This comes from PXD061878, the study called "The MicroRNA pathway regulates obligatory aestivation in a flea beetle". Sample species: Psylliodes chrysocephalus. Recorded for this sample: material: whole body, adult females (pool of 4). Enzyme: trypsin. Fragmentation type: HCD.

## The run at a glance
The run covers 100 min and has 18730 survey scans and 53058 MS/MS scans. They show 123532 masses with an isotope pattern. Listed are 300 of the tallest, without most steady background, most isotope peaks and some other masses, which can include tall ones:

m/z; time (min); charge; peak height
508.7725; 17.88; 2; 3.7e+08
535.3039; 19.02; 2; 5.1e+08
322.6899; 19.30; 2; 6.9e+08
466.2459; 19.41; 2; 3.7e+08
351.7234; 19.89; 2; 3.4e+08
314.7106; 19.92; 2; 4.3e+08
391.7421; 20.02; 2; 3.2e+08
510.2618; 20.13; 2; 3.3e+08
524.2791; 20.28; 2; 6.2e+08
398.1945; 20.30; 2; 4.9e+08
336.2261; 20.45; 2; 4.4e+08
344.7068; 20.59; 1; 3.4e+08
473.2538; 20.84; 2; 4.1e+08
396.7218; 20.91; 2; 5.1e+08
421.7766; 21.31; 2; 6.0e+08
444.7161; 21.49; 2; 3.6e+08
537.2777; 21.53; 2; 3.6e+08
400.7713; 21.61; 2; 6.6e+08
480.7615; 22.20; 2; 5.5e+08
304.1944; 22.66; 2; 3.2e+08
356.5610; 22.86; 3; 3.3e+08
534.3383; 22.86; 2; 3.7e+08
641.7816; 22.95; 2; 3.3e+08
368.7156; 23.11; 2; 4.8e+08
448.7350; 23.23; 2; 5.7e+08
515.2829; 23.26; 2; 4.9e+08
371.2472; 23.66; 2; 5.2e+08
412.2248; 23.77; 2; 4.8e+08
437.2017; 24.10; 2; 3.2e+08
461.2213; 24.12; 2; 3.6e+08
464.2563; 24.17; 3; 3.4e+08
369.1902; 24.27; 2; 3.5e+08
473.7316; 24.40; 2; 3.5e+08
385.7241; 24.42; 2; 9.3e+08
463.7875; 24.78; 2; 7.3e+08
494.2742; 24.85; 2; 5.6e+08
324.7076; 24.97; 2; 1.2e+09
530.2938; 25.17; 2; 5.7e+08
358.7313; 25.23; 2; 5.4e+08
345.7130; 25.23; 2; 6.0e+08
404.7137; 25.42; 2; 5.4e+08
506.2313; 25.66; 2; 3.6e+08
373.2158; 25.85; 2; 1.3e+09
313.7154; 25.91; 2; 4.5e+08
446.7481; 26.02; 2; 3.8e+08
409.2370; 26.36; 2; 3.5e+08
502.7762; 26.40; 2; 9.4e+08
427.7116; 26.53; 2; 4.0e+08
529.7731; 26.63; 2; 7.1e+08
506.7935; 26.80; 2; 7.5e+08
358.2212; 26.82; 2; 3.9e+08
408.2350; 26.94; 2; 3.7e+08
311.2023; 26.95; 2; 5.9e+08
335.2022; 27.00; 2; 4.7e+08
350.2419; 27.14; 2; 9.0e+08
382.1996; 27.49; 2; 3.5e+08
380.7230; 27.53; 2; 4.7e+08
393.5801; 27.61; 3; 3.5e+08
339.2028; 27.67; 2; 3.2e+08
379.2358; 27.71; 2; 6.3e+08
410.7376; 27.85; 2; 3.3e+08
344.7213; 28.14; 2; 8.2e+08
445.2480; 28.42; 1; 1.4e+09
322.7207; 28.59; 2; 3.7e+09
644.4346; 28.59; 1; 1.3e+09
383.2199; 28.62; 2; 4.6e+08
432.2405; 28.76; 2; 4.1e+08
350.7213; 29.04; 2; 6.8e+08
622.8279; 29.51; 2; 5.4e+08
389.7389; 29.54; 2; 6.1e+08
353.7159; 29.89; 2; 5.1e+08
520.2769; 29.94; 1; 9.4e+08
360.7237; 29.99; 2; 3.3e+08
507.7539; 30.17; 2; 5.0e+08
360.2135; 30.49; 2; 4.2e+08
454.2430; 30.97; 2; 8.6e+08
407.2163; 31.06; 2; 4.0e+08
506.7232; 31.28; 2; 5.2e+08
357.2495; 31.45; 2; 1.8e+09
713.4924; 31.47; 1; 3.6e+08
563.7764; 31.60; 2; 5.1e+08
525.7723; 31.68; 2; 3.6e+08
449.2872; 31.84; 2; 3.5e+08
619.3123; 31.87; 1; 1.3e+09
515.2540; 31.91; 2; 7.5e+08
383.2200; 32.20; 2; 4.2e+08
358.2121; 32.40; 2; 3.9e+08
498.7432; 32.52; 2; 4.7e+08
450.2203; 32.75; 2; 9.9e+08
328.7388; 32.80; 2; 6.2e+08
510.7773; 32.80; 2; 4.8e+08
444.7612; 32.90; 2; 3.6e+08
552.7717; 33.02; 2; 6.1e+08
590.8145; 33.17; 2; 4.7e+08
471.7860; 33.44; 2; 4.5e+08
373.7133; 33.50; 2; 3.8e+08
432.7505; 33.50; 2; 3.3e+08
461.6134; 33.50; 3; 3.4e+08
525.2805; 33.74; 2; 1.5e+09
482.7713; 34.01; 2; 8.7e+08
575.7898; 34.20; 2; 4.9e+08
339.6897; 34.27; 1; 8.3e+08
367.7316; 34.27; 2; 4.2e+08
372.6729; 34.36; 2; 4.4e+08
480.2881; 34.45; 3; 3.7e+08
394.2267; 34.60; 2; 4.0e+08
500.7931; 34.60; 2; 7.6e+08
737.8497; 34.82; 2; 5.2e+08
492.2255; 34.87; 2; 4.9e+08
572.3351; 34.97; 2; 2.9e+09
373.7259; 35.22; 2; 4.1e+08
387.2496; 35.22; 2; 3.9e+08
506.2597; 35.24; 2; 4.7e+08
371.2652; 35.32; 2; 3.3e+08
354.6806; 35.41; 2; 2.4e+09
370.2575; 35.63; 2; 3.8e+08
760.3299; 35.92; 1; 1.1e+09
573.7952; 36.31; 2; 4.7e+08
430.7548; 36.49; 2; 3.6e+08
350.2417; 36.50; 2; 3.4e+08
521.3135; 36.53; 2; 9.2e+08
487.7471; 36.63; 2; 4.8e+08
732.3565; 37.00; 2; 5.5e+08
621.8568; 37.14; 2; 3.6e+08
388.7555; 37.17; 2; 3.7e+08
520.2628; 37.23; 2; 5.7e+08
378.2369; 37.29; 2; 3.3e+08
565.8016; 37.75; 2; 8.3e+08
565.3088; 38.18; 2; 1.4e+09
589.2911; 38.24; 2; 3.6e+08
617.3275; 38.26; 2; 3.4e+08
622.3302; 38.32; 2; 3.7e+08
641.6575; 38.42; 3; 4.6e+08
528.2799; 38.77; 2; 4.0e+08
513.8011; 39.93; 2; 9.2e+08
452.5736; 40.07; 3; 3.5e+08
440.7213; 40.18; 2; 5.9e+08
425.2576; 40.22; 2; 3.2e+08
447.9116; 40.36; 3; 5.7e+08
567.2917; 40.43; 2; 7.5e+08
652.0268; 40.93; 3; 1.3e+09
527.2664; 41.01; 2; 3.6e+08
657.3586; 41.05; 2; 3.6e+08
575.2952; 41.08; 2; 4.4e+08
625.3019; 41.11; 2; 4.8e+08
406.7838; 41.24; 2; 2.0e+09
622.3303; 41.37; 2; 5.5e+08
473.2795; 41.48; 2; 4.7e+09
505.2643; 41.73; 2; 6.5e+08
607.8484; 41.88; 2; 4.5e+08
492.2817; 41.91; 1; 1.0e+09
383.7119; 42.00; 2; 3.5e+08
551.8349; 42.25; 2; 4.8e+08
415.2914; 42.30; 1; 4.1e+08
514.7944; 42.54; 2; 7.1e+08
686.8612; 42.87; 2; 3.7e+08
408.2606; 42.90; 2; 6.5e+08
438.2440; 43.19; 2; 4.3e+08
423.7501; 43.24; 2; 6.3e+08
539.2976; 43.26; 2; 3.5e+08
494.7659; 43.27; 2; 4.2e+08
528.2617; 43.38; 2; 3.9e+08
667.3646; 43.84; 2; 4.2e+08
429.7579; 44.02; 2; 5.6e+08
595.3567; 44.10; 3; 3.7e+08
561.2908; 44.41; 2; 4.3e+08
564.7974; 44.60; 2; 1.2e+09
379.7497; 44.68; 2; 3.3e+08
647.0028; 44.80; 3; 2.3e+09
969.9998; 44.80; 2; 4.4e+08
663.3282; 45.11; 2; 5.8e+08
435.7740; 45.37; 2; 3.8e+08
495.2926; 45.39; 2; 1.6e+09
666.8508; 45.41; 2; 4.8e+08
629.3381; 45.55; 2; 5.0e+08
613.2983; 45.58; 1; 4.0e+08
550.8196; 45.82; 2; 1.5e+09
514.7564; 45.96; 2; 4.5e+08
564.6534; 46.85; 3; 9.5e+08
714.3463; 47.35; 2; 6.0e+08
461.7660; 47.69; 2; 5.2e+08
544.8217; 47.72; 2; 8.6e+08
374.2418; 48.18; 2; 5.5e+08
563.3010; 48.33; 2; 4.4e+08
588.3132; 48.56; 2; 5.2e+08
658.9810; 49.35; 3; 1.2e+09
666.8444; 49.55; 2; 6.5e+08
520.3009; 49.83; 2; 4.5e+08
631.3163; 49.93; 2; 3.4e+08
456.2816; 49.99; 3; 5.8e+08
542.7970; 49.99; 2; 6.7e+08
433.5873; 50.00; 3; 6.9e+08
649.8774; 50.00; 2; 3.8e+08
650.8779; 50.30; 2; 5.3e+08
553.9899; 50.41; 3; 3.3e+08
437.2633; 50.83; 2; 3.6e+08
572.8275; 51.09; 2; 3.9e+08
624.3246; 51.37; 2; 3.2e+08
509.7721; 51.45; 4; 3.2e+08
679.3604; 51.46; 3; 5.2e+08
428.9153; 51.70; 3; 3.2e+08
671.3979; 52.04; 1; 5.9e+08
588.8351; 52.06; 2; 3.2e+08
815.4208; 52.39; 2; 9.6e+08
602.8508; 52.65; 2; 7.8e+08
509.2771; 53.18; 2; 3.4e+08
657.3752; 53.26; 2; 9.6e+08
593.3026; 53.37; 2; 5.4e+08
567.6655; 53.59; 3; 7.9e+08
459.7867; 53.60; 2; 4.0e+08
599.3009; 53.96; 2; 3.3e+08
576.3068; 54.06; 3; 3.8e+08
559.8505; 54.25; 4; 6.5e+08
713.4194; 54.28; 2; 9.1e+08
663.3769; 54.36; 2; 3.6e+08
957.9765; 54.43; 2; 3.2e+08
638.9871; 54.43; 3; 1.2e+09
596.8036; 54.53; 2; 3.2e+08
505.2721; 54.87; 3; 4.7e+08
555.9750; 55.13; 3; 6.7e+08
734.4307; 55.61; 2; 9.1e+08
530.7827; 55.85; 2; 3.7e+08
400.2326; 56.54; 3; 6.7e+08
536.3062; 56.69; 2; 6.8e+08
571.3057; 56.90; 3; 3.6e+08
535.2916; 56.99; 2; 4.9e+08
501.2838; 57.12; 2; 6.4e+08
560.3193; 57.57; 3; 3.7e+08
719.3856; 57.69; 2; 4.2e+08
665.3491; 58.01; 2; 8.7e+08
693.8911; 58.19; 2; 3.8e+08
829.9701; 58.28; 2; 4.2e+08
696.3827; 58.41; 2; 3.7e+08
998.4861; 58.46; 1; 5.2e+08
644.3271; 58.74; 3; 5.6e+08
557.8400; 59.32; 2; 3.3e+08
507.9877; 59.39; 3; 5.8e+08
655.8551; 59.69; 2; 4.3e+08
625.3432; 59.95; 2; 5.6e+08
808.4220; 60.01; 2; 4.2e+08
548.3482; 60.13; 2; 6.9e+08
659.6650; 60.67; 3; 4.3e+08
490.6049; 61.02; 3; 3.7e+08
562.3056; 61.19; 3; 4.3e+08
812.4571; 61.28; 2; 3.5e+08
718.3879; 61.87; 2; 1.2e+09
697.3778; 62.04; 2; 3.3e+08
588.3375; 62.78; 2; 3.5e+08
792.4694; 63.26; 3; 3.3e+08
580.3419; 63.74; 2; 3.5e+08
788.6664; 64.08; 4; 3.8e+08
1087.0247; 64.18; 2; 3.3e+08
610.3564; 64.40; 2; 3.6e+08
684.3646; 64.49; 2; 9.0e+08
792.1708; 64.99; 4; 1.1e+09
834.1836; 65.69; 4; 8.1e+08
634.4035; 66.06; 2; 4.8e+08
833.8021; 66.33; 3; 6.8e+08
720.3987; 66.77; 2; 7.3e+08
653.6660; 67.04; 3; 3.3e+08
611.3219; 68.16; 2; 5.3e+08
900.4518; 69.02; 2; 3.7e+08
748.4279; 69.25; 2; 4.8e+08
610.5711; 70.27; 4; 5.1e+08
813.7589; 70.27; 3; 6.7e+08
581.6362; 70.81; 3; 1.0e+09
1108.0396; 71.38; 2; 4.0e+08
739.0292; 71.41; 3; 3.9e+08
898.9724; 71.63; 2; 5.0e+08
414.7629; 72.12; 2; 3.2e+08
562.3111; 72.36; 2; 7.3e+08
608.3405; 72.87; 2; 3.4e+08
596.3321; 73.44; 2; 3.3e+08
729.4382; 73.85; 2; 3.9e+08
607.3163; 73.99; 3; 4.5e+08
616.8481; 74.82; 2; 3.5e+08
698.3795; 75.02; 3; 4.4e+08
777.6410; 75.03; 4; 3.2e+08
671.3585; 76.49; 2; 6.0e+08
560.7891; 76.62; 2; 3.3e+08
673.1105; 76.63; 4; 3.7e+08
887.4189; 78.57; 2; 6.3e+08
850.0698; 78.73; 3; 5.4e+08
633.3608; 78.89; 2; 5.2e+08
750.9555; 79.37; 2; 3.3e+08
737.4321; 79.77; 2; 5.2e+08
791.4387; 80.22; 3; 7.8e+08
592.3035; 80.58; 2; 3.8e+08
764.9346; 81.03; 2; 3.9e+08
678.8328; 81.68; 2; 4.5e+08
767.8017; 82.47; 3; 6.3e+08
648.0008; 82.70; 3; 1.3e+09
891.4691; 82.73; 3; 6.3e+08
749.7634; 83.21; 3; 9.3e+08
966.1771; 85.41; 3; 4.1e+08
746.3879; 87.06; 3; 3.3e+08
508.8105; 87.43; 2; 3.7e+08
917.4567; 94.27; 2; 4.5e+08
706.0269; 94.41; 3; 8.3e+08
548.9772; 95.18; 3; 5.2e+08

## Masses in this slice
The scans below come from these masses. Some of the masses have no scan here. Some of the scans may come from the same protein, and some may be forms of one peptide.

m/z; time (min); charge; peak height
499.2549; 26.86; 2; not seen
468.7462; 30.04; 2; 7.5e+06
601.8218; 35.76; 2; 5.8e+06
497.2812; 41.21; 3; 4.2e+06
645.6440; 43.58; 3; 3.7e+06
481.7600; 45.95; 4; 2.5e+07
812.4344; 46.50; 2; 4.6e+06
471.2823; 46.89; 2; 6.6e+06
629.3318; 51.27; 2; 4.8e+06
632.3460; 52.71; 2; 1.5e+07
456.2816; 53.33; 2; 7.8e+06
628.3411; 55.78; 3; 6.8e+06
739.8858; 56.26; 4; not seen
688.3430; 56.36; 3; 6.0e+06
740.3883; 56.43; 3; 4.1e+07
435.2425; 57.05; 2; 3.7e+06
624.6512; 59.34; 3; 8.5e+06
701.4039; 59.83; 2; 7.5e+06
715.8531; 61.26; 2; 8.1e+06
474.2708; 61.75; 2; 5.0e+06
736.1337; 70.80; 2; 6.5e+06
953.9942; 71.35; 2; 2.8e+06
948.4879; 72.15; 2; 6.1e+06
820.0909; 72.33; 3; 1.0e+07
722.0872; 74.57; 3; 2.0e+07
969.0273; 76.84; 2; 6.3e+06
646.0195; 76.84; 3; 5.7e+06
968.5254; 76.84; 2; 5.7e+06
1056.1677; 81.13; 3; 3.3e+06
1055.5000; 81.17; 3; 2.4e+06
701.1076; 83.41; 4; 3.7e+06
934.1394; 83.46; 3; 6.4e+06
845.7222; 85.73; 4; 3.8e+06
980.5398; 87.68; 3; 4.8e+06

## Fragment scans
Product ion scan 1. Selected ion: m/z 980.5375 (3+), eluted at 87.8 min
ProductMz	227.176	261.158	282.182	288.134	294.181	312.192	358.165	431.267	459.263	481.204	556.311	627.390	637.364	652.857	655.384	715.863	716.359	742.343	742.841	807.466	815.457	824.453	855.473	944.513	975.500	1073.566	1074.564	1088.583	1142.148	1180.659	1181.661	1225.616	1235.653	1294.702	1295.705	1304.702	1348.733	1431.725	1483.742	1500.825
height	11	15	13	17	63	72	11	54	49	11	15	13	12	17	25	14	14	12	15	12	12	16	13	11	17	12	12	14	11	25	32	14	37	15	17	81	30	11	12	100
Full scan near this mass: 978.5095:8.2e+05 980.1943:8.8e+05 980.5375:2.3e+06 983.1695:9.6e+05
Peptide: LINDKFNVELEDIVNPYLAVVDYLK at M+3 - good
Matched peaks:
637.36 → y5
807.47 → y7
1180.66 → y10
1294.70 → y11
227.18 → b2
944.51 → b8
1073.57 → b9
715.86 → b12²⁺
716.36 → b12²⁺ iso1
1074.56 → b9 iso1
1181.66 → y10 iso1
1295.71 → y11 iso1

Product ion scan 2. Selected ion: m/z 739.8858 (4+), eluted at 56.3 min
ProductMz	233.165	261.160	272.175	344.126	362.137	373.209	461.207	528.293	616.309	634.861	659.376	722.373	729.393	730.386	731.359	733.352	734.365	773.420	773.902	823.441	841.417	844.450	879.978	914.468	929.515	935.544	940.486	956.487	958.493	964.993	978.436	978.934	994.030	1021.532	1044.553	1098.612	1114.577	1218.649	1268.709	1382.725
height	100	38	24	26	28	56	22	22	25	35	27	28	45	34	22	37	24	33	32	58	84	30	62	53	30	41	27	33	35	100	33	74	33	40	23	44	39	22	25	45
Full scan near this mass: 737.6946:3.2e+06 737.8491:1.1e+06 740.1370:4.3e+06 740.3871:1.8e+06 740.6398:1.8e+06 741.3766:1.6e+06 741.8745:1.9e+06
Peptide: APNFSVIWITGMEKPEVVNANTGKPEK - good
Matched peaks:
373.21 → y3
659.38 → y6
773.42 → y7
844.45 → y8
958.49 → y9
1382.73 → y13
914.47 → y17²⁺
964.99 → y18²⁺
1021.53 → y19²⁺
1114.58 → y20²⁺
616.31 → b6
729.39 → b7
940.49 → y9-H2O
956.49 → y18-NH3²⁺

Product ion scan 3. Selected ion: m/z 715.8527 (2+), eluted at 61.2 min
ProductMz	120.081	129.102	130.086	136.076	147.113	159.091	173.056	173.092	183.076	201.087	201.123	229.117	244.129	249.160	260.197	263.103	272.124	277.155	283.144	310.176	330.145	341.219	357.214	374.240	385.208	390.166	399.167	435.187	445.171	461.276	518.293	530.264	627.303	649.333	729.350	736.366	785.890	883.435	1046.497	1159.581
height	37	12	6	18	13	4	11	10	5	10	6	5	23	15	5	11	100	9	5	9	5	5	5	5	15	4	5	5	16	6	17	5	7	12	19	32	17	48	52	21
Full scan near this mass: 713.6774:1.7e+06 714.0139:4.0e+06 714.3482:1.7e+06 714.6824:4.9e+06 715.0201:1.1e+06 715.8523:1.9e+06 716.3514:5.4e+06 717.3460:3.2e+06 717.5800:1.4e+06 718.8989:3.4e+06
Peptide: DGVIYFSMGSNLK - firm
Matched peaks:
147.11 → y1
260.20 → y2
374.24 → y3
461.28 → y4
518.29 → y5
649.33 → y6
736.37 → y7
883.44 → y8
1046.50 → y9
1159.58 → y10
173.06 → b2
272.12 → b3
385.21 → b4
129.10 → y1-H2O
130.09 → y1-NH3
357.21 → y3-NH3
530.26 → b5-H2O
244.13 → a3
249.16 → int. IY-CO
277.16 → int. IY
120.08 → immonium F
136.08 → immonium Y

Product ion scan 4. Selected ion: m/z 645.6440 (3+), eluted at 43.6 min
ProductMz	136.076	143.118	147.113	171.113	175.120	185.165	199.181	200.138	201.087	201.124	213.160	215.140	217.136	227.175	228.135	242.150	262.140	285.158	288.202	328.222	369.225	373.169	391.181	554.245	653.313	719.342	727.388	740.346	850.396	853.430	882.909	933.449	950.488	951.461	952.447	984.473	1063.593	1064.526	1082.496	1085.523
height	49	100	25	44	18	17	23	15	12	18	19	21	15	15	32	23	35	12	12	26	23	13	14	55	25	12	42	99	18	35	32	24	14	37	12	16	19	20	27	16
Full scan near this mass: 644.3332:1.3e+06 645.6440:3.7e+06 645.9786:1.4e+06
Peptide: GLAEAGHDVTMISVYEDK - firm
Matched peaks:
147.11 → y1
262.14 → y2
391.18 → y3
554.25 → y4
653.31 → y5
740.35 → y6
853.43 → y7
984.47 → y8
1085.52 → y9
882.91 → y16²⁺
171.11 → b2
242.15 → b3
850.40 → b9
951.46 → b10
1082.50 → b11
373.17 → y3-H2O
933.45 → b10-H2O
143.12 → a2
201.09 → int. AE
201.12 → int. VT
136.08 → immonium Y

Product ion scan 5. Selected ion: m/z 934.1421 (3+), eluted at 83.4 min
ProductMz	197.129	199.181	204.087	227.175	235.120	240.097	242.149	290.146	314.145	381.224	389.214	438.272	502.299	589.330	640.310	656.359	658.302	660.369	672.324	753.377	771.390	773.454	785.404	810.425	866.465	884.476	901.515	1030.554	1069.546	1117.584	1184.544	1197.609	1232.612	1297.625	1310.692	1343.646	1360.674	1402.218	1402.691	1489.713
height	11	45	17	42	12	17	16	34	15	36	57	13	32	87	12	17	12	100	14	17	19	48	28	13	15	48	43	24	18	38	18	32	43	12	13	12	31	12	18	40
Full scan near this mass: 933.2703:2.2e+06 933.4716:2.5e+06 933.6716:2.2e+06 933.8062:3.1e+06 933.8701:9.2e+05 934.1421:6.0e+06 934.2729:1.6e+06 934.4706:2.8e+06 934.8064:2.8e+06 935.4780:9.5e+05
Peptide: ILGATAEEVGQQIEQDSEQLASIVDR at M+1 - firm
Matched peaks:
290.15 → y2
389.21 → y3
502.30 → y4
589.33 → y5
660.37 → y6
773.45 → y7
901.52 → y8
1030.55 → y9
1117.58 → y10
1232.61 → y11
1360.67 → y12
1489.71 → y13
227.18 → b2
656.36 → b7
785.40 → b8
884.48 → b9
1069.55 → b11
1197.61 → b12
1310.69 → b13
672.32 → y12-NH3²⁺
438.27 → b5-H2O
866.47 → b9-H2O
199.18 → a2
242.15 → int. QI
314.15 → int. GQQ

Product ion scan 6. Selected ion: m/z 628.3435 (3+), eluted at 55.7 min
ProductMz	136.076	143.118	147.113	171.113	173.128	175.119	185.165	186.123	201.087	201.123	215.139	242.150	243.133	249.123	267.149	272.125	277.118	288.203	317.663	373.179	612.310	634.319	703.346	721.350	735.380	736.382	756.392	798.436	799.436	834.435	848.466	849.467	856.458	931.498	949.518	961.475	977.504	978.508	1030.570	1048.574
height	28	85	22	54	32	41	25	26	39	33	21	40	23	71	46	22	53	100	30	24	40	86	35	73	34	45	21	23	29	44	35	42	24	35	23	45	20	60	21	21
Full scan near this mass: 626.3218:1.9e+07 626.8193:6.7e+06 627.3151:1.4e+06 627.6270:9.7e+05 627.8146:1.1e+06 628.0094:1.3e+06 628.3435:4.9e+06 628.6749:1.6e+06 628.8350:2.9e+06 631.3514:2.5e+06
Peptide: GLAIAGHEVTVLSPFQDK at M+1 - good
Matched peaks:
147.11 → y1
634.32 → y5
317.66 → y5²⁺
721.35 → y6
834.44 → y7
856.46 → y16²⁺
171.11 → b2
242.15 → b3
848.47 → b9
949.52 → b10
1048.57 → b11
703.35 → y6-H2O
931.50 → b10-H2O
1030.57 → b11-H2O
143.12 → a2
173.13 → int. VT-CO
201.12 → int. VT
849.47 → b9 iso1

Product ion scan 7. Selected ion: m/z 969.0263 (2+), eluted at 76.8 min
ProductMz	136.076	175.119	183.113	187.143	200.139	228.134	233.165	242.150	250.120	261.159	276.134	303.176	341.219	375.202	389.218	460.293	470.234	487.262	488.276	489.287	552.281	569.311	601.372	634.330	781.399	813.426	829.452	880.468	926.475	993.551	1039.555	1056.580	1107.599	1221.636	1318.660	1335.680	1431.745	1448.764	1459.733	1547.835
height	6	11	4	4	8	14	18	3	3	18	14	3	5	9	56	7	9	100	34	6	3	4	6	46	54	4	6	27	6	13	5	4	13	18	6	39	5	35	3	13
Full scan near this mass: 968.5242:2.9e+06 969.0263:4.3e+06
Peptide: LFQVLNNNLVFFPSQR at M+1 - firm
Matched peaks:
175.12 → y1
303.18 → y2
487.26 → y4
634.33 → y5
781.40 → y6
880.47 → y7
993.55 → y8
1107.60 → y9
1221.64 → y10
1335.68 → y11
1448.76 → y12
1547.84 → y13
261.16 → b2
389.22 → b3
601.37 → b5
829.45 → b7
1056.58 → b9
470.23 → y4-NH3
488.28 → y8-H2O²⁺
1318.66 → y11-NH3
1431.75 → y12-NH3
926.48 → b8-NH3
1039.56 → b9-NH3
233.17 → a2
200.14 → int. QV-CO
228.13 → int. QV
276.13 → int. FQ
341.22 → int. QVL
375.20 → int. FQV

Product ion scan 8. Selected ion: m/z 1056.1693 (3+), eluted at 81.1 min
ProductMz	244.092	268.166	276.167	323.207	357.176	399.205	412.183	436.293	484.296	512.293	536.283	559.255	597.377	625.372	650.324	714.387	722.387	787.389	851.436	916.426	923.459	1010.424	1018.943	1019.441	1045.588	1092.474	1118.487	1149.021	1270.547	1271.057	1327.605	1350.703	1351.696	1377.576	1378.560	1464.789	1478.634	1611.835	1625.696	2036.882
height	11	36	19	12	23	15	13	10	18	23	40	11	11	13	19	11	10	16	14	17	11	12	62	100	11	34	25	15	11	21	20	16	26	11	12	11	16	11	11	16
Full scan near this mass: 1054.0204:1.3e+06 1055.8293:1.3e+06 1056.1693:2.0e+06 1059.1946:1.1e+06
Peptide: GPLMLLNELFPNAEFTC(+57.02)VSDEHNPYTR at M+2 - fair; or GPLMLLN(+0.98)ELFPNAEFTC(+57.02)VSDEHNPYTR at M+1 - speculative
Matched peaks under the best match:
276.17 → y2
536.28 → y4
650.32 → y5
787.39 → y6
916.43 → y7
1118.49 → y9
1377.58 → y11
1478.63 → y12
1625.70 → y13
2036.88 → y17
1018.94 → y17²⁺
1092.47 → y18²⁺
1149.02 → y19²⁺
1270.55 → y21²⁺
268.17 → b3
399.21 → b4
512.29 → b5
625.37 → b6
1010.42 → y17-NH3²⁺
722.39 → b7-NH3
851.44 → b8-NH3
484.30 → a5
597.38 → a6
244.09 → int. NE
357.18 → int. LNE
412.18 → int. PNAE
559.26 → int. PNAEF
1019.44 → y17²⁺ iso1
1271.06 → y21²⁺ iso1

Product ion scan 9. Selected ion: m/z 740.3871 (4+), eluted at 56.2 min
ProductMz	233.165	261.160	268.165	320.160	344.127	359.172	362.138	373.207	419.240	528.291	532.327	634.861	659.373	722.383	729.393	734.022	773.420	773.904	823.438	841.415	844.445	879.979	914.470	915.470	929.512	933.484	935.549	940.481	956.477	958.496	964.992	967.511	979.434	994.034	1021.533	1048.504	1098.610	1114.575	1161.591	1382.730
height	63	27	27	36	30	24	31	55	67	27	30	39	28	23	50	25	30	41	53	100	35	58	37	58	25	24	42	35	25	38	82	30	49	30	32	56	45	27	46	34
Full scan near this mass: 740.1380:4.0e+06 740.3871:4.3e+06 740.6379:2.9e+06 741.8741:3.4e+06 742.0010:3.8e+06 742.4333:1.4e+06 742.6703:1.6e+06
Peptide: APNFSVIWITGMEKPEVVNANTGKPEK at M+2 - good
Matched peaks:
373.21 → y3
659.37 → y6
773.42 → y7
958.50 → y9
1382.73 → y13
914.47 → y17²⁺
964.99 → y18²⁺
1021.53 → y19²⁺
1114.58 → y20²⁺
729.39 → b7
915.47 → b8
940.48 → y9-H2O
956.48 → y18-NH3²⁺
359.17 → int. PNF

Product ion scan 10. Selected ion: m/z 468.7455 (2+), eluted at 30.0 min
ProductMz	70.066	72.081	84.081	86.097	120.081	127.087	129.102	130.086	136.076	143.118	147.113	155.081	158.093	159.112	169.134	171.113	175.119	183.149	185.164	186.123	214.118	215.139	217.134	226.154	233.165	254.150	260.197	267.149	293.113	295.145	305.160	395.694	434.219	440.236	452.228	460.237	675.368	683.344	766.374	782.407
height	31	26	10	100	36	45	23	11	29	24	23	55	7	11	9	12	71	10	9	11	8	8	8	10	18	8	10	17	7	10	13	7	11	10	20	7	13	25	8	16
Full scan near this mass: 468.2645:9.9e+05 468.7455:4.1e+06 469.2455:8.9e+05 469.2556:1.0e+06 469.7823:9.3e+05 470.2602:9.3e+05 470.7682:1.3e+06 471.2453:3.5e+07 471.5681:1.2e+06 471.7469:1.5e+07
Peptide: GPVYEMIK - firm
Matched peaks:
147.11 → y1
260.20 → y2
683.34 → y5
782.41 → y6
440.24 → y7²⁺
155.08 → b2
254.15 → b3
129.10 → y1-H2O
130.09 → y1-NH3
127.09 → a2
226.15 → a3
460.24 → precursor-NH3²⁺
293.11 → int. YE
70.07 → immonium P
72.08 → immonium V
84.08 → immonium K-NH3
86.10 → immonium L/I
136.08 → immonium Y

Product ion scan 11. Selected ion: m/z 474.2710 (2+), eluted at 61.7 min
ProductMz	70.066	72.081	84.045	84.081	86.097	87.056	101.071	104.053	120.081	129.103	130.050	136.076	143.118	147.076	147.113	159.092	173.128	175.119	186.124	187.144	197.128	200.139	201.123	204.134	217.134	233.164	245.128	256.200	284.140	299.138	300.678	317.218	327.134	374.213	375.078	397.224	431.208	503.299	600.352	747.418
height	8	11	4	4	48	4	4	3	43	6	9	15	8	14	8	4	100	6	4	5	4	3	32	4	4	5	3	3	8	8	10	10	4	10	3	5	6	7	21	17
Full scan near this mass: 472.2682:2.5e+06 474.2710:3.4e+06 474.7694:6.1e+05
Peptide: SIFPWIGK - firm
Matched peaks:
147.11 → y1
204.13 → y2
317.22 → y3
503.30 → y4
600.35 → y5
300.68 → y5²⁺
747.42 → y6
374.21 → y6²⁺
201.12 → b2
129.10 → y1-H2O
186.12 → y2-H2O
173.13 → a2
217.13 → int. FP-CO
245.13 → int. FP
284.14 → int. PW
397.22 → int. PWI
431.21 → int. FPW
70.07 → immonium P
84.08 → immonium K-NH3
86.10 → immonium L/I
120.08 → immonium F
159.09 → immonium W

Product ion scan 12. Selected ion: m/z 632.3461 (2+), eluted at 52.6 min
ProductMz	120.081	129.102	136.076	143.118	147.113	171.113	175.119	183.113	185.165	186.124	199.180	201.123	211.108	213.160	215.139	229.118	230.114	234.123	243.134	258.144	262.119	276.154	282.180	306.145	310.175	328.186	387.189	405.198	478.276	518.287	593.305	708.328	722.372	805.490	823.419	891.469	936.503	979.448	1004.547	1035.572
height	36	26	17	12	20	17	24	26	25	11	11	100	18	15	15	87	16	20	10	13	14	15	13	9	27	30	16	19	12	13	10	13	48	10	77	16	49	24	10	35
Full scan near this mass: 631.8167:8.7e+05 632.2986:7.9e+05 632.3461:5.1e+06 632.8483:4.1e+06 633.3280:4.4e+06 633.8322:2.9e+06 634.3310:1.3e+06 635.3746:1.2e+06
Peptide: EVVLTGFIEEK - firm
Matched peaks:
147.11 → y1
276.15 → y2
405.20 → y3
518.29 → y4
722.37 → y6
823.42 → y7
936.50 → y8
1035.57 → y9
229.12 → b2
328.19 → b3
129.10 → y1-H2O
258.14 → y2-H2O
387.19 → y3-H2O
211.11 → b2-H2O
310.18 → b3-H2O
201.12 → a2
185.17 → int. VL-CO
213.16 → int. VL
215.14 → int. LT
243.13 → int. IE
306.15 → int. TGF
120.08 → immonium F

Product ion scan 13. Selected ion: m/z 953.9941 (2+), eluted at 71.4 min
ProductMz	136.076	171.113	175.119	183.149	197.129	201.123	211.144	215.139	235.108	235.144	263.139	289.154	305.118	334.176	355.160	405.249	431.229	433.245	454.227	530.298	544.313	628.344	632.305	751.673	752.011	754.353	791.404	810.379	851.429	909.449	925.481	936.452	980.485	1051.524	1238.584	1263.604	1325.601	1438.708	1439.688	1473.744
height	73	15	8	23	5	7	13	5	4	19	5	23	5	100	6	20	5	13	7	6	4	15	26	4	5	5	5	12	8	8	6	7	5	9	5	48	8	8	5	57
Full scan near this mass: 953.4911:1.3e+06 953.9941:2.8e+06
Peptide: VAYVPIPDAAVC(+57.02)IENFK at M+1 - firm
Matched peaks:
810.38 → y6
909.45 → y7
980.49 → y8
1051.52 → y9
1263.60 → y11
632.31 → y11²⁺
1473.74 → y13
171.11 → b2
334.18 → b3
433.25 → b4
530.30 → b5
405.25 → a4
183.15 → int. PI-CO
197.13 → int. VP
211.14 → int. PI
235.11 → int. AY
235.14 → int. YV-CO
263.14 → int. YV
355.16 → int. PDAA
431.23 → int. AYVP
454.23 → int. PDAAV
136.08 → immonium Y

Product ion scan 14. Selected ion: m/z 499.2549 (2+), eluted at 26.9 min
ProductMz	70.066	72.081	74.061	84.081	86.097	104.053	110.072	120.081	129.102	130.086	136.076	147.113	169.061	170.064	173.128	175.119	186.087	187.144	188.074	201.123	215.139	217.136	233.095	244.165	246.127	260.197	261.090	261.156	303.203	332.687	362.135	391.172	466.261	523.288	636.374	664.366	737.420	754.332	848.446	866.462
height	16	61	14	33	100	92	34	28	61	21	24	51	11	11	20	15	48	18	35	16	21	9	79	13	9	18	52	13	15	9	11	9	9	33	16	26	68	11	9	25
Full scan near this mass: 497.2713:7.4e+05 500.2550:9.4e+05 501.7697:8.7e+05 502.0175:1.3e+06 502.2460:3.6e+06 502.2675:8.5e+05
Peptide: METLGYGVK - firm
Matched peaks:
147.11 → y1
303.20 → y3
466.26 → y4
523.29 → y5
636.37 → y6
737.42 → y7
866.46 → y8
261.09 → b2
362.14 → b3
129.10 → y1-H2O
130.09 → y1-NH3
848.45 → y8-H2O
233.10 → a2
187.14 → int. TL-CO
215.14 → int. TL
72.08 → immonium V
74.06 → immonium T
84.08 → immonium K-NH3
86.10 → immonium L/I
104.05 → immonium M
136.08 → immonium Y

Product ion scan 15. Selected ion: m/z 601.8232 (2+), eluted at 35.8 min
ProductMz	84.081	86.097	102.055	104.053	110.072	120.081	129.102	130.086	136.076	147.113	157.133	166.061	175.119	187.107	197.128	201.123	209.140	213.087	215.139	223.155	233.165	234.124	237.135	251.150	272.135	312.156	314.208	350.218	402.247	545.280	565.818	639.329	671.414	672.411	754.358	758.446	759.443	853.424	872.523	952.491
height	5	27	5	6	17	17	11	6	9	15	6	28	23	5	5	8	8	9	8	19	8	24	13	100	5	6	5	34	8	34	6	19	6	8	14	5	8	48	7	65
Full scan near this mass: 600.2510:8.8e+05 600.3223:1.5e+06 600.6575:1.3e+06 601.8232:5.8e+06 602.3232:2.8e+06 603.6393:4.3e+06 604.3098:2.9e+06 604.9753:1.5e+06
Peptide: LHVVDSFVMR - firm
Matched peaks:
175.12 → y1
639.33 → y5
754.36 → y6
853.42 → y7
952.49 → y8
545.28 → y9²⁺
251.15 → b2
350.22 → b3
223.16 → a2
209.14 → int. HV-CO
237.14 → int. HV
86.10 → immonium L/I
104.05 → immonium M
110.07 → immonium H
120.08 → immonium F

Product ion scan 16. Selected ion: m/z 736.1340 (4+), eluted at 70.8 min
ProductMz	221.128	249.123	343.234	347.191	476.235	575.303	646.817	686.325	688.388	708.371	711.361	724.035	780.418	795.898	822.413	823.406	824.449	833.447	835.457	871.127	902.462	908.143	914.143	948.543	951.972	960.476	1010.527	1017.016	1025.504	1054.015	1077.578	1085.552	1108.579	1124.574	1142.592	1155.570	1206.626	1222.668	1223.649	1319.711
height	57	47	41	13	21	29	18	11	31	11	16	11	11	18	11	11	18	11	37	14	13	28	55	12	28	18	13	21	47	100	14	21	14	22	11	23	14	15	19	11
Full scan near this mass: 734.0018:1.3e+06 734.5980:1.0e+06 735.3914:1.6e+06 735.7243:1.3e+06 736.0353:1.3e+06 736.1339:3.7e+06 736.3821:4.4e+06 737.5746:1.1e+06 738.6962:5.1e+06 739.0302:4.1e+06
Peptide: SIENTLLHLTEVGLGAHGENTYTFPVK at M+1 - good
Matched peaks:
343.23 → y3
1155.57 → y10
646.82 → y11²⁺
795.90 → y15²⁺
960.48 → y18²⁺
1017.02 → y19²⁺
1085.55 → y20²⁺
724.04 → y20³⁺
871.13 → y24³⁺
914.14 → y25³⁺
951.97 → y18-NH3²⁺
780.42 → b15-H2O²⁺

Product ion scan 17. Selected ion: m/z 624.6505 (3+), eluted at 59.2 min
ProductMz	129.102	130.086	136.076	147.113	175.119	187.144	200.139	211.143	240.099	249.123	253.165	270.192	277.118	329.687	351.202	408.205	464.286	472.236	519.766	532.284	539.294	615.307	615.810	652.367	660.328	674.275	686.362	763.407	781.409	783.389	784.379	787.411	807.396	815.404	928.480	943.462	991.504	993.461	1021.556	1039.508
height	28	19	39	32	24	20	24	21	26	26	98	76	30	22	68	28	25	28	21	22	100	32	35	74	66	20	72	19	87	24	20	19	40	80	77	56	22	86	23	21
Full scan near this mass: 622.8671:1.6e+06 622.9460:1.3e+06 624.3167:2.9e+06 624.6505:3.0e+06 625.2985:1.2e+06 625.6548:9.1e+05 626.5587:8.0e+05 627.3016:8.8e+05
Peptide: no reliable match

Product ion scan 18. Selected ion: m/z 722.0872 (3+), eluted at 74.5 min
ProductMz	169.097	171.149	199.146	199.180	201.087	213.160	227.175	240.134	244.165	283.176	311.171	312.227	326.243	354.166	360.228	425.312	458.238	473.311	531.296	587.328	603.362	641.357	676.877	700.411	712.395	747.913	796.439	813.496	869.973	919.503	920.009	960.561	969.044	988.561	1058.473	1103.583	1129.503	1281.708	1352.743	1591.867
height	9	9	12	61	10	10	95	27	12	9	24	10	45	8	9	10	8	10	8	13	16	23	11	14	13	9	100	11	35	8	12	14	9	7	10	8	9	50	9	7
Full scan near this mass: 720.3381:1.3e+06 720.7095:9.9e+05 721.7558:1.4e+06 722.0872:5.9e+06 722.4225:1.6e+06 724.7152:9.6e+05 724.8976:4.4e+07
Peptide: ILVVFPAAAPSHFILGNALGR at M+1 - firm
Matched peaks:
587.33 → y6
700.41 → y7
813.50 → y8
960.56 → y9
1281.71 → y12
641.36 → y12²⁺
1352.74 → y13
676.88 → y13²⁺
712.40 → y14²⁺
747.91 → y15²⁺
1591.87 → y16
796.44 → y16²⁺
869.97 → y17²⁺
919.50 → y18²⁺
969.04 → y19²⁺
227.18 → b2
326.24 → b3
425.31 → b4
199.18 → a2
169.10 → int. PA
213.16 → int. LV
240.13 → int. PAA
311.17 → int. PAAA
312.23 → int. LVV
920.01 → y18²⁺ iso1

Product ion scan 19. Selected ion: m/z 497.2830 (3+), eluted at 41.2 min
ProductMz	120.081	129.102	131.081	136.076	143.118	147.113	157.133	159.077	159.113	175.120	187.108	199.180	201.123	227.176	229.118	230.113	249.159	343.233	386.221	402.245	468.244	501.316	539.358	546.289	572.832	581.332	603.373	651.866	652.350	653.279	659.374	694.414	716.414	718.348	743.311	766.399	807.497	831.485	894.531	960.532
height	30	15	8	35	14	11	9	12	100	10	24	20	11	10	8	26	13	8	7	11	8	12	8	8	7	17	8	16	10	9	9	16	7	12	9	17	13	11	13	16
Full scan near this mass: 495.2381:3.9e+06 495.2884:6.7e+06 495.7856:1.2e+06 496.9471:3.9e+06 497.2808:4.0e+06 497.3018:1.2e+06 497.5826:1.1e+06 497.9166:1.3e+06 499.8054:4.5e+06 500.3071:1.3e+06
Peptide: SVSAAIEEVLTNKK at M+1 - good
Matched peaks:
147.11 → y1
831.49 → y7
960.53 → y8
572.83 → y10²⁺
651.87 → y12²⁺
187.11 → b2
129.10 → y1-H2O
159.11 → a2
230.11 → int. SAA

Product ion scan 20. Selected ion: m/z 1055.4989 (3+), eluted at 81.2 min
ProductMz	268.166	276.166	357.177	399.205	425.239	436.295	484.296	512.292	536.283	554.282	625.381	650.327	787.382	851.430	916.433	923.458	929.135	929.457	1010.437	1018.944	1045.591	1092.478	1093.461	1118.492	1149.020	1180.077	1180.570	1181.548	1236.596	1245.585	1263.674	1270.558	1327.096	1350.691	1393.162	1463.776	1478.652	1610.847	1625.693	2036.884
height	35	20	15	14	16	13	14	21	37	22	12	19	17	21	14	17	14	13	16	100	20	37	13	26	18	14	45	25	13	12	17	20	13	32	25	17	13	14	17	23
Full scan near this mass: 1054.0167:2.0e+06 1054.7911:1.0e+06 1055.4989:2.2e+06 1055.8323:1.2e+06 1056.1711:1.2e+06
Peptide: GPLMLLNELFPNAEFTC(+57.02)VSDEHNPYTR - firm
Matched peaks:
276.17 → y2
536.28 → y4
650.33 → y5
787.38 → y6
916.43 → y7
1118.49 → y9
1478.65 → y12
1625.69 → y13
2036.88 → y17
1018.94 → y17²⁺
1092.48 → y18²⁺
1149.02 → y19²⁺
1270.56 → y21²⁺
1327.10 → y22²⁺
268.17 → b3
399.21 → b4
512.29 → b5
625.38 → b6
1010.44 → y17-NH3²⁺
851.43 → b8-NH3
484.30 → a5
357.18 → int. LNE

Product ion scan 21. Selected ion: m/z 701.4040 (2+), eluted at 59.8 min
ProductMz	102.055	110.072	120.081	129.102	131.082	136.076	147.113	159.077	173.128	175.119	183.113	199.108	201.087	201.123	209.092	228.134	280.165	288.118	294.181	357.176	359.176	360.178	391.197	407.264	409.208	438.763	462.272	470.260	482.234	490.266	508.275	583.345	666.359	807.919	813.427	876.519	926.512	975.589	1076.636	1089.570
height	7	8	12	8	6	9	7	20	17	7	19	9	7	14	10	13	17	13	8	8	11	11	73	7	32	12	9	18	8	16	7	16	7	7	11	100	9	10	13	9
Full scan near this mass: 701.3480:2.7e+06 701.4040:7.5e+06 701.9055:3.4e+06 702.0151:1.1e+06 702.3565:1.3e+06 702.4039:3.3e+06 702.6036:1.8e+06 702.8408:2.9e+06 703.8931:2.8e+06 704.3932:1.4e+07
Peptide: EPVTVPTSALIFK - firm
Matched peaks:
147.11 → y1
294.18 → y2
407.26 → y3
876.52 → y8
438.76 → y8²⁺
975.59 → y9
1076.64 → y10
129.10 → y1-H2O
209.09 → b2-H2O
409.21 → b4-H2O
508.28 → b5-H2O
102.06 → a1
199.11 → a2
357.18 → int. PTSA
470.26 → int. PTSAL
583.35 → int. PTSALI
120.08 → immonium F

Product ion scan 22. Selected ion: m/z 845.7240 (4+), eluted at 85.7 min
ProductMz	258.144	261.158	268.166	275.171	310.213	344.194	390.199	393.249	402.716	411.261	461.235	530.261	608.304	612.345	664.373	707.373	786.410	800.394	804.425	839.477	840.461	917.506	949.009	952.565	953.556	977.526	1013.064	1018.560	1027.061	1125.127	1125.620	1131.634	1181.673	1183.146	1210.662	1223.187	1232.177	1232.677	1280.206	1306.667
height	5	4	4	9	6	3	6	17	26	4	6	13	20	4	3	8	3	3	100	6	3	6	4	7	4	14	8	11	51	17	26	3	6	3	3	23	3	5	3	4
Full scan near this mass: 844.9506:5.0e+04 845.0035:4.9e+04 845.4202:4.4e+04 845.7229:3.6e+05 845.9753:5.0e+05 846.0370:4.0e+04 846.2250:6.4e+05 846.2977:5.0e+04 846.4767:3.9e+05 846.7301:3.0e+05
Peptide: LFITHGGLLSTLETIYHGVPVLTLPVFADQK - firm
Matched peaks:
275.17 → y2
390.20 → y3
461.24 → y4
608.30 → y5
707.37 → y6
804.43 → y7
402.72 → y7²⁺
917.51 → y8
1018.56 → y9
1131.63 → y10
664.37 → y12²⁺
261.16 → b2
612.35 → b5
839.48 → b8
952.57 → b9
949.01 → b17²⁺
977.53 → b18²⁺
1027.06 → b19²⁺
1125.13 → b21²⁺
1181.67 → b22²⁺
1232.18 → b23²⁺
258.14 → y2-NH3
786.41 → y7-H2O
1223.19 → b23-H2O²⁺
310.21 → int. PVL
344.19 → int. PVF
411.26 → int. PVLT
530.26 → int. PVFAD
1125.62 → b21²⁺ iso1
1232.68 → b23²⁺ iso1

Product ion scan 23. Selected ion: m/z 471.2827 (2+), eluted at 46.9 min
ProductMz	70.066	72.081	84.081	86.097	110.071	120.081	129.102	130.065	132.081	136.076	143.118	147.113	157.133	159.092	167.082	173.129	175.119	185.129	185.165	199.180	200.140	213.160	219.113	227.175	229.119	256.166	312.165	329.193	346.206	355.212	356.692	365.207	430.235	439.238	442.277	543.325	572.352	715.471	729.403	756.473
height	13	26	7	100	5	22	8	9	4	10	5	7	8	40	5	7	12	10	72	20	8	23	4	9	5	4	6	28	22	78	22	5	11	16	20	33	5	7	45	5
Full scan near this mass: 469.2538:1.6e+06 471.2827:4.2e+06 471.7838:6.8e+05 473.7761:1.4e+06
Peptide: LVWTLPGR - firm
Matched peaks:
175.12 → y1
329.19 → y3
442.28 → y4
543.33 → y5
729.40 → y6
365.21 → y6²⁺
213.16 → b2
312.17 → y3-NH3
356.69 → y6-NH3²⁺
185.17 → a2
70.07 → immonium P
72.08 → immonium V
86.10 → immonium L/I
159.09 → immonium W

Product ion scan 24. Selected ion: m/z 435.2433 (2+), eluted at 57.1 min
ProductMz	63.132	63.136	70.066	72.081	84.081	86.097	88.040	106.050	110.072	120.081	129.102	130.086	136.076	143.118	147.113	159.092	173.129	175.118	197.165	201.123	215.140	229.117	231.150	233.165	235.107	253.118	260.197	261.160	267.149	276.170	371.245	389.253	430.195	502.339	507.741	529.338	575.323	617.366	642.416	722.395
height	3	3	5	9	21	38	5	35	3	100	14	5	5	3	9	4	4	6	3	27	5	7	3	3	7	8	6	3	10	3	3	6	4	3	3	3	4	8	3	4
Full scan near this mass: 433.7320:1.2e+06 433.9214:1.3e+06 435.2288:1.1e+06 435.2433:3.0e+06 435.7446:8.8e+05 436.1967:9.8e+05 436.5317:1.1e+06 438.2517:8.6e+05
Peptide: KFILDFS - firm
Matched peaks:
106.05 → y1
253.12 → y2
276.17 → b2
389.25 → b3
502.34 → b4
617.37 → b5
88.04 → y1-H2O
235.11 → y2-H2O
371.25 → b3-H2O
201.12 → int. LD-CO
229.12 → int. LD
233.17 → int. FI-CO
261.16 → int. FI
84.08 → immonium K-NH3
86.10 → immonium L/I
120.08 → immonium F

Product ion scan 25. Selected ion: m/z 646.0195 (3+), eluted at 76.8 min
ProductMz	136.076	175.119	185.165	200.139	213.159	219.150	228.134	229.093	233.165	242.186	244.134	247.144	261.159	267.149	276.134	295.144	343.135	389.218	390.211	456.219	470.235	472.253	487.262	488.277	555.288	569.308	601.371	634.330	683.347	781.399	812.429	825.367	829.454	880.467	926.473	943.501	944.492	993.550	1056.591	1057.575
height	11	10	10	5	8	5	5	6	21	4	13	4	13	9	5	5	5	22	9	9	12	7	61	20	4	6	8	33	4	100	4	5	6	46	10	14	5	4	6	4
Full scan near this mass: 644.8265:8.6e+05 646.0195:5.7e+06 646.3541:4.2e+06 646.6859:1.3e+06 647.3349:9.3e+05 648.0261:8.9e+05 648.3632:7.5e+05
Peptide: LFQVLNNNLVFFPSQR - firm
Matched peaks:
175.12 → y1
390.21 → y3
487.26 → y4
244.13 → y4²⁺
634.33 → y5
781.40 → y6
880.47 → y7
993.55 → y8
261.16 → b2
389.22 → b3
601.37 → b5
829.45 → b7
943.50 → b8
1056.59 → b9
470.24 → y4-NH3
812.43 → b7-NH3
926.47 → b8-NH3
233.17 → a2
185.17 → int. VL-CO
200.14 → int. QV-CO
213.16 → int. VL
219.15 → int. VF-CO
228.13 → int. QV
229.09 → int. NN
247.14 → int. VF
267.15 → int. FF-CO
276.13 → int. FQ
295.14 → int. FF
343.14 → int. NNN
456.22 → int. LNNN

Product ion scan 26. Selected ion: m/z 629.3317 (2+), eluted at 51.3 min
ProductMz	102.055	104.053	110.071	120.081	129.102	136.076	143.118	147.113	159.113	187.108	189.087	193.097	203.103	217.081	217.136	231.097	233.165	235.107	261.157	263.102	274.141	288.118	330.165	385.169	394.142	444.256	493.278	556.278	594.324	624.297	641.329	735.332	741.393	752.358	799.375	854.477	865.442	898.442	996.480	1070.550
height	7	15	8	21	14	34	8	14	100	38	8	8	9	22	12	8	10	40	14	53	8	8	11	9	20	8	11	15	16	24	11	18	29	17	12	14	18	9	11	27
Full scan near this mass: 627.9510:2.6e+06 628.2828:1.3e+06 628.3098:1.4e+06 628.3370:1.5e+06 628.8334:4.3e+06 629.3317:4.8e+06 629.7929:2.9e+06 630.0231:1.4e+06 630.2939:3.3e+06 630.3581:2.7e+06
Peptide: SVSELFTFQAK at M+1 - firm
Matched peaks:
147.11 → y1
493.28 → y4
594.32 → y5
741.39 → y6
854.48 → y7
1070.55 → y9
187.11 → b2
274.14 → b3
129.10 → y1-H2O
385.17 → b4-H2O
159.11 → a2
330.17 → int. SEL
102.06 → immonium E
120.08 → immonium F

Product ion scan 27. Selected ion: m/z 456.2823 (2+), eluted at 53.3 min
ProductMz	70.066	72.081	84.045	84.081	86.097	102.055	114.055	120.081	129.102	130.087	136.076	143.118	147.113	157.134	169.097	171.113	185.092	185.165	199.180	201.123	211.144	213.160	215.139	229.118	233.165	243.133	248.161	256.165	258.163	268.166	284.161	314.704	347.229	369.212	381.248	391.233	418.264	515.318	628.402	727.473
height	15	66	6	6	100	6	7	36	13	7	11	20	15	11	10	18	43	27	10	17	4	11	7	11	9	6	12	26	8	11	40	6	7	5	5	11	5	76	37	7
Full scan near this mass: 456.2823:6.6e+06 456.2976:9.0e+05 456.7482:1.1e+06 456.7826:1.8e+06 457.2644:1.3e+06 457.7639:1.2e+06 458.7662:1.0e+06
Peptide: (+42.01)-AAVIPAVTK - firm
Matched peaks:
147.11 → y1
248.16 → y2
347.23 → y3
418.26 → y4
515.32 → y5
258.16 → y5²⁺
628.40 → y6
314.70 → y6²⁺
727.47 → y7
114.06 → b1
185.09 → b2
284.16 → b3
129.10 → y1-H2O
130.09 → y1-NH3
201.12 → y4-NH3²⁺
256.17 → a3
143.12 → int. AV-CO
169.10 → int. PA
171.11 → int. AV
185.17 → int. VI-CO
211.14 → int. IP
213.16 → int. VI
268.17 → int. PAV
369.21 → int. PAVT
381.25 → int. AVIP
70.07 → immonium P
72.08 → immonium V
84.08 → immonium K-NH3
86.10 → immonium L/I

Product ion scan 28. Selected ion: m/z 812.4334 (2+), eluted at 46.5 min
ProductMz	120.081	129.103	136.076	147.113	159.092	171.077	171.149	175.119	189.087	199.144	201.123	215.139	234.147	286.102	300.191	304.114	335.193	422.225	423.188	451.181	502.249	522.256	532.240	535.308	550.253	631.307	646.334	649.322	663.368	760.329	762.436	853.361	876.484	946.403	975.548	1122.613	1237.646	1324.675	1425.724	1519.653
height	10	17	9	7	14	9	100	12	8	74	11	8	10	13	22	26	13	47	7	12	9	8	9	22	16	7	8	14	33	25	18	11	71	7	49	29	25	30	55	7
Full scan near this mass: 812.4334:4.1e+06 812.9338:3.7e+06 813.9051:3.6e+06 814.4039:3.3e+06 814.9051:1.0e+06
Peptide: VVTSDFVNVQISTSK - firm
Matched peaks:
147.11 → y1
234.15 → y2
335.19 → y3
422.23 → y4
535.31 → y5
663.37 → y6
762.44 → y7
876.48 → y8
975.55 → y9
1122.61 → y10
1237.65 → y11
1324.68 → y12
1425.72 → y13
199.14 → b2
300.19 → b3
502.25 → b5
649.32 → b6
129.10 → y1-H2O
631.31 → b6-H2O
171.15 → a2
171.08 → int. TS-H2O
189.09 → int. TS
201.12 → int. VT
286.10 → int. TSD-H2O
304.11 → int. TSD
451.18 → int. TSDF
120.08 → immonium F

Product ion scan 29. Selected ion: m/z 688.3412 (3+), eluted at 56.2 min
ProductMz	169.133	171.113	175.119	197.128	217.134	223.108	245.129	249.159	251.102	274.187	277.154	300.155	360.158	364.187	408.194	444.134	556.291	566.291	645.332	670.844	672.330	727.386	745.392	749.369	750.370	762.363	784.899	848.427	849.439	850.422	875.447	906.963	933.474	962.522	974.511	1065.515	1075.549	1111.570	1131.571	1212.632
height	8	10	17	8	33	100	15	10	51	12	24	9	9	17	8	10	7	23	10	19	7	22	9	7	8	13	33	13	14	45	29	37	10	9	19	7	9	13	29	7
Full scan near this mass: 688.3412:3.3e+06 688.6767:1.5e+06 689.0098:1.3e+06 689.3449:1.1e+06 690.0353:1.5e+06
Peptide: SYLMDLGATHVLTEEEVR - firm
Matched peaks:
175.12 → y1
274.19 → y2
762.36 → y6
875.45 → y7
974.51 → y8
1111.57 → y9
556.29 → y9²⁺
1212.63 → y10
670.84 → y12²⁺
727.39 → y13²⁺
784.90 → y14²⁺
850.42 → y15²⁺
906.96 → y16²⁺
251.10 → b2
364.19 → b3
223.11 → a2
171.11 → int. LG
249.16 → int. YL-CO
277.15 → int. YL
360.16 → int. LMD
408.19 → int. YLM

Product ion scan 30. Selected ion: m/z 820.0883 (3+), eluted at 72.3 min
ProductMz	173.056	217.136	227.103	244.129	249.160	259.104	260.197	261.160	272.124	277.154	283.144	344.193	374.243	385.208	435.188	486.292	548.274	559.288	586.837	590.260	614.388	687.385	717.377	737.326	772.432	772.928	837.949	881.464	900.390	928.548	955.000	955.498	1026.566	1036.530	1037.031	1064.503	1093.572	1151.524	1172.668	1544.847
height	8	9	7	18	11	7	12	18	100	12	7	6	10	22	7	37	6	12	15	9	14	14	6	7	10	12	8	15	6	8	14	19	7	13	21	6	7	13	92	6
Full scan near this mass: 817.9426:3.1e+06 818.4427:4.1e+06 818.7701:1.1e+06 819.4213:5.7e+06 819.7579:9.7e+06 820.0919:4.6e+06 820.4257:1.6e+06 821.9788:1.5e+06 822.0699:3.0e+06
Peptide: DGVIYFSMGSNIPFSQVKPEIK at M+2 - firm
Matched peaks:
260.20 → y2
486.29 → y4
614.39 → y5
928.55 → y8
1172.67 → y10
586.84 → y10²⁺
772.43 → y14²⁺
837.95 → y15²⁺
881.46 → y16²⁺
955.00 → y17²⁺
1036.53 → y18²⁺
173.06 → b2
272.12 → b3
385.21 → b4
548.27 → b5
244.13 → a3
227.10 → int. PE
249.16 → int. IY-CO
259.10 → int. GSN
277.15 → int. IY
559.29 → int. PFSQV
687.39 → int. PFSQVK
772.93 → y14²⁺ iso1
955.50 → y17²⁺ iso1
1037.03 → y18²⁺ iso1

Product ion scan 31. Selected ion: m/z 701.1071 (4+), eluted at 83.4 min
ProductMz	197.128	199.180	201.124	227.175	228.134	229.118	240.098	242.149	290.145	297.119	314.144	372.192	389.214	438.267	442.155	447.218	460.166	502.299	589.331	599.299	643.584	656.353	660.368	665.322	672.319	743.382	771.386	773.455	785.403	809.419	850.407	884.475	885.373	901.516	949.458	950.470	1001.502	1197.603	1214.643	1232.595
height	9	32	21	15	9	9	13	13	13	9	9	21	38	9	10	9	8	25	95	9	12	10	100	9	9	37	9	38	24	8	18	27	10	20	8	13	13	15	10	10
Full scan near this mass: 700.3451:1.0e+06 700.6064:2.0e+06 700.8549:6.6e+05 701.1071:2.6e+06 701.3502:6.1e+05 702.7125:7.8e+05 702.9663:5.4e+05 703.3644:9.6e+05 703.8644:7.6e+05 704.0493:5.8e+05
Peptide: ILGATAEEVGQQIEQDSEQLASIVDR at M+2 - firm
Matched peaks:
290.15 → y2
389.21 → y3
502.30 → y4
589.33 → y5
660.37 → y6
773.46 → y7
901.52 → y8
1232.60 → y11
227.18 → b2
656.35 → b7
785.40 → b8
884.48 → b9
1197.60 → b12
372.19 → y3-NH3
672.32 → y12-NH3²⁺
949.46 → y17-H2O²⁺
438.27 → b5-H2O
199.18 → a2
201.12 → int. SI
229.12 → int. EV
242.15 → int. QI
314.14 → int. GQQ
460.17 → int. EQDS

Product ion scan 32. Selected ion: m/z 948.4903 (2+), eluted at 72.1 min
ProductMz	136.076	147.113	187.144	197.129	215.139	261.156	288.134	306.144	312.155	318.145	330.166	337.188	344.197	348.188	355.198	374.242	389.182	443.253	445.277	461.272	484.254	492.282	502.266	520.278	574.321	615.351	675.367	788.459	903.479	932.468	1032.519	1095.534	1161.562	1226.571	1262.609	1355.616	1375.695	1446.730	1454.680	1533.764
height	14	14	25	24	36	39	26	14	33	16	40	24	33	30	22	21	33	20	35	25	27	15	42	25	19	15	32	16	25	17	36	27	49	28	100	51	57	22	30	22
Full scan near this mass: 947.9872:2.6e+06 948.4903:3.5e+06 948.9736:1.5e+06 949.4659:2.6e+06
Peptide: LTFSALTEEDLTEALNK at M+1 - firm
Matched peaks:
147.11 → y1
261.16 → y2
374.24 → y3
445.28 → y4
574.32 → y5
675.37 → y6
903.48 → y8
1032.52 → y9
1161.56 → y10
1262.61 → y11
1375.70 → y12
1446.73 → y13
1533.76 → y14
215.14 → b2
520.28 → b5
197.13 → b2-H2O
344.20 → b3-H2O
502.27 → b5-H2O
615.35 → b6-H2O
187.14 → a2
492.28 → a5
288.13 → int. FSA-H2O
306.14 → int. FSA
312.16 → int. DLT-H2O
330.17 → int. DLT

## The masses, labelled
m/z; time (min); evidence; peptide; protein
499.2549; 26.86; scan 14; METLGYGVK; UDP-glucuronosyltransferase (A0A9P0G8Q3)
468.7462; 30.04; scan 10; GPVYEMIK; Enoyl-[acyl-carrier-protein] reductase, mitochondrial (A0A9P0CZT5)
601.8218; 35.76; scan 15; LHVVDSFVMR; CAP-Gly domain-containing protein (A0A9P0CQ96)
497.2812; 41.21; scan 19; SVSAAIEEVLTNKK at M+1; UDP-glucuronosyltransferase (A0A9P0G785)
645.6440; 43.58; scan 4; GLAEAGHDVTMISVYEDK; UDP-glucuronosyltransferase (A0A9P0G785)
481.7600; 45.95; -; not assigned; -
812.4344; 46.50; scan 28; VVTSDFVNVQISTSK; CAP-Gly domain-containing protein (A0A9P0CQ96)
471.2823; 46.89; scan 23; LVWTLPGR; chitin synthase (A0A9P0CM95)
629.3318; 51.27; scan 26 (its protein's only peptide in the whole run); SVSELFTFQAK at M+1; Replication protein A subunit (A0A9P0GDS2) (rests on one peptide)
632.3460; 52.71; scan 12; EVVLTGFIEEK; UDP-glucuronosyltransferase (A0A9P0G8Q3)
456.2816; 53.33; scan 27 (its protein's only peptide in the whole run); (+42.01)-AAVIPAVTK; Beta-lactamase-like protein 2 homolog (A0A9P0CV43) (rests on one peptide)
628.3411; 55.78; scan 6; GLAIAGHEVTVLSPFQDK at M+1; UDP-glucuronosyltransferase (A0A9P0G8Q3)
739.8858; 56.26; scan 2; APNFSVIWITGMEKPEVVNANTGKPEK; Double-stranded RNA-specific editase Adar (A0A9P0CXB9)
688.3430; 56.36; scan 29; SYLMDLGATHVLTEEEVR; Enoyl-[acyl-carrier-protein] reductase, mitochondrial (A0A9P0CZT5)
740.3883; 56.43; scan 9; APNFSVIWITGMEKPEVVNANTGKPEK at M+2; Double-stranded RNA-specific editase Adar (A0A9P0CXB9)
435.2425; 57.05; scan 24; KFILDFS; Enoyl-[acyl-carrier-protein] reductase, mitochondrial (A0A9P0CZT5)
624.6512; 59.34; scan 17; not assigned; -
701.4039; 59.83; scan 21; EPVTVPTSALIFK; Enoyl-[acyl-carrier-protein] reductase, mitochondrial (A0A9P0CZT5)
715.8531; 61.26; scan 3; DGVIYFSMGSNLK; UDP-glucuronosyltransferase (A0A9P0G785)
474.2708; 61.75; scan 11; SIFPWIGK; chitin synthase (A0A9P0CM95)
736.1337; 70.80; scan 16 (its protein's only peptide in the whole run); SIENTLLHLTEVGLGAHGENTYTFPVK at M+1; Arrestin C-terminal-like domain-containing protein (A0A9P0CZ55) (rests on one peptide)
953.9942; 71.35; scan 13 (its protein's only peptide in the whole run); VAYVPIPDAAVC(+57.02)IENFK at M+1; Uncharacterized protein (A0A9P0CSV4) (rests on one peptide)
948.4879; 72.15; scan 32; LTFSALTEEDLTEALNK at M+1; UDP-glucuronosyltransferase (A0A9P0G8Q3)
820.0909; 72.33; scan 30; DGVIYFSMGSNIPFSQVKPEIK at M+2; UDP-glucuronosyltransferase (A0A9P0G8Q3)
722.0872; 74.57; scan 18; ILVVFPAAAPSHFILGNALGR at M+1; UDP-glucuronosyltransferase (A0A9P0G8Q3)
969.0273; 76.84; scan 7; LFQVLNNNLVFFPSQR at M+1; UDP-glucuronosyltransferase (A0A9P0G8Q3)
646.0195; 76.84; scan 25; LFQVLNNNLVFFPSQR; UDP-glucuronosyltransferase (A0A9P0G8Q3)
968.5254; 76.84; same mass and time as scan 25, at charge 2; LFQVLNNNLVFFPSQR; UDP-glucuronosyltransferase (A0A9P0G8Q3)
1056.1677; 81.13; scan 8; GPLMLLNELFPNAEFTC(+57.02)VSDEHNPYTR at M+2 (uncertain); Double-stranded RNA-specific editase Adar (A0A9P0CXB9)
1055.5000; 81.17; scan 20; GPLMLLNELFPNAEFTC(+57.02)VSDEHNPYTR; Double-stranded RNA-specific editase Adar (A0A9P0CXB9)
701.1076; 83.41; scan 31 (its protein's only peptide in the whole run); ILGATAEEVGQQIEQDSEQLASIVDR at M+2; Replication protein A subunit (A0A9P0GDS2) (rests on one peptide)
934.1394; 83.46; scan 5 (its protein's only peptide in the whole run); ILGATAEEVGQQIEQDSEQLASIVDR at M+1; Replication protein A subunit (A0A9P0GDS2) (rests on one peptide)
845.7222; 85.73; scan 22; LFITHGGLLSTLETIYHGVPVLTLPVFADQK; UDP-glucuronosyltransferase (A0A9P0G8Q3)
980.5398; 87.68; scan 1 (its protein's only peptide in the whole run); LINDKFNVELEDIVNPYLAVVDYLK at M+3; Uncharacterized protein (A0A9P0CSV4) (rests on one peptide)

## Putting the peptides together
- Scans 1 and 13: 2 peptides of Uncharacterized protein (PSYICH_LOCUS7294, A0A9P0CSV4). These scans cover residues 34-50 and 74-98 of its 306 residues.
- Scans 2, 8, 9 and 20: 2 peptides of Double-stranded RNA-specific editase Adar (PSYICH_LOCUS6688, A0A9P0CXB9). These scans cover residues 160-186 and 515-541 of its 619 residues.
- Scans 3, 4 and 19: 3 peptides of UDP-glucuronosyltransferase (PSYICH_LOCUS963, A0A9P0G785). These scans cover residues 47-64, 297-309 and 421-434 of its 530 residues.
- Scans 5, 26 and 31: 2 peptides of Replication protein A subunit (PSYICH_LOCUS6886, A0A9P0GDS2). These scans cover residues 319-329 and 532-557 of its 612 residues.
- Scans 6, 7, 12, 14, 18, 22, 25, 30 and 32: 8 peptides of UDP-glucuronosyltransferase (PSYICH_LOCUS3482, A0A9P0G8Q3). These scans cover residues 20-58, 66-76, 197-212, 278-299, 348-378 and 384-409 of its 510 residues.
- Scans 10, 21, 24 and 29: 4 peptides of Enoyl-[acyl-carrier-protein] reductase, mitochondrial (PSYICH_LOCUS9753, A0A9P0CZT5). These scans cover residues 212-229, 276-288, 328-335 and 356-362 of its 362 residues.
- Scans 11 and 23: 2 peptides of chitin synthase (PSYICH_LOCUS5261, A0A9P0CM95). These scans cover residues 257-264 and 632-639 of its 1474 residues.
- Scans 15 and 28: 2 peptides of CAP-Gly domain-containing protein (PSYICH_LOCUS4911, A0A9P0CQ96). These scans cover residues 6-20 and 87-96 of its 242 residues.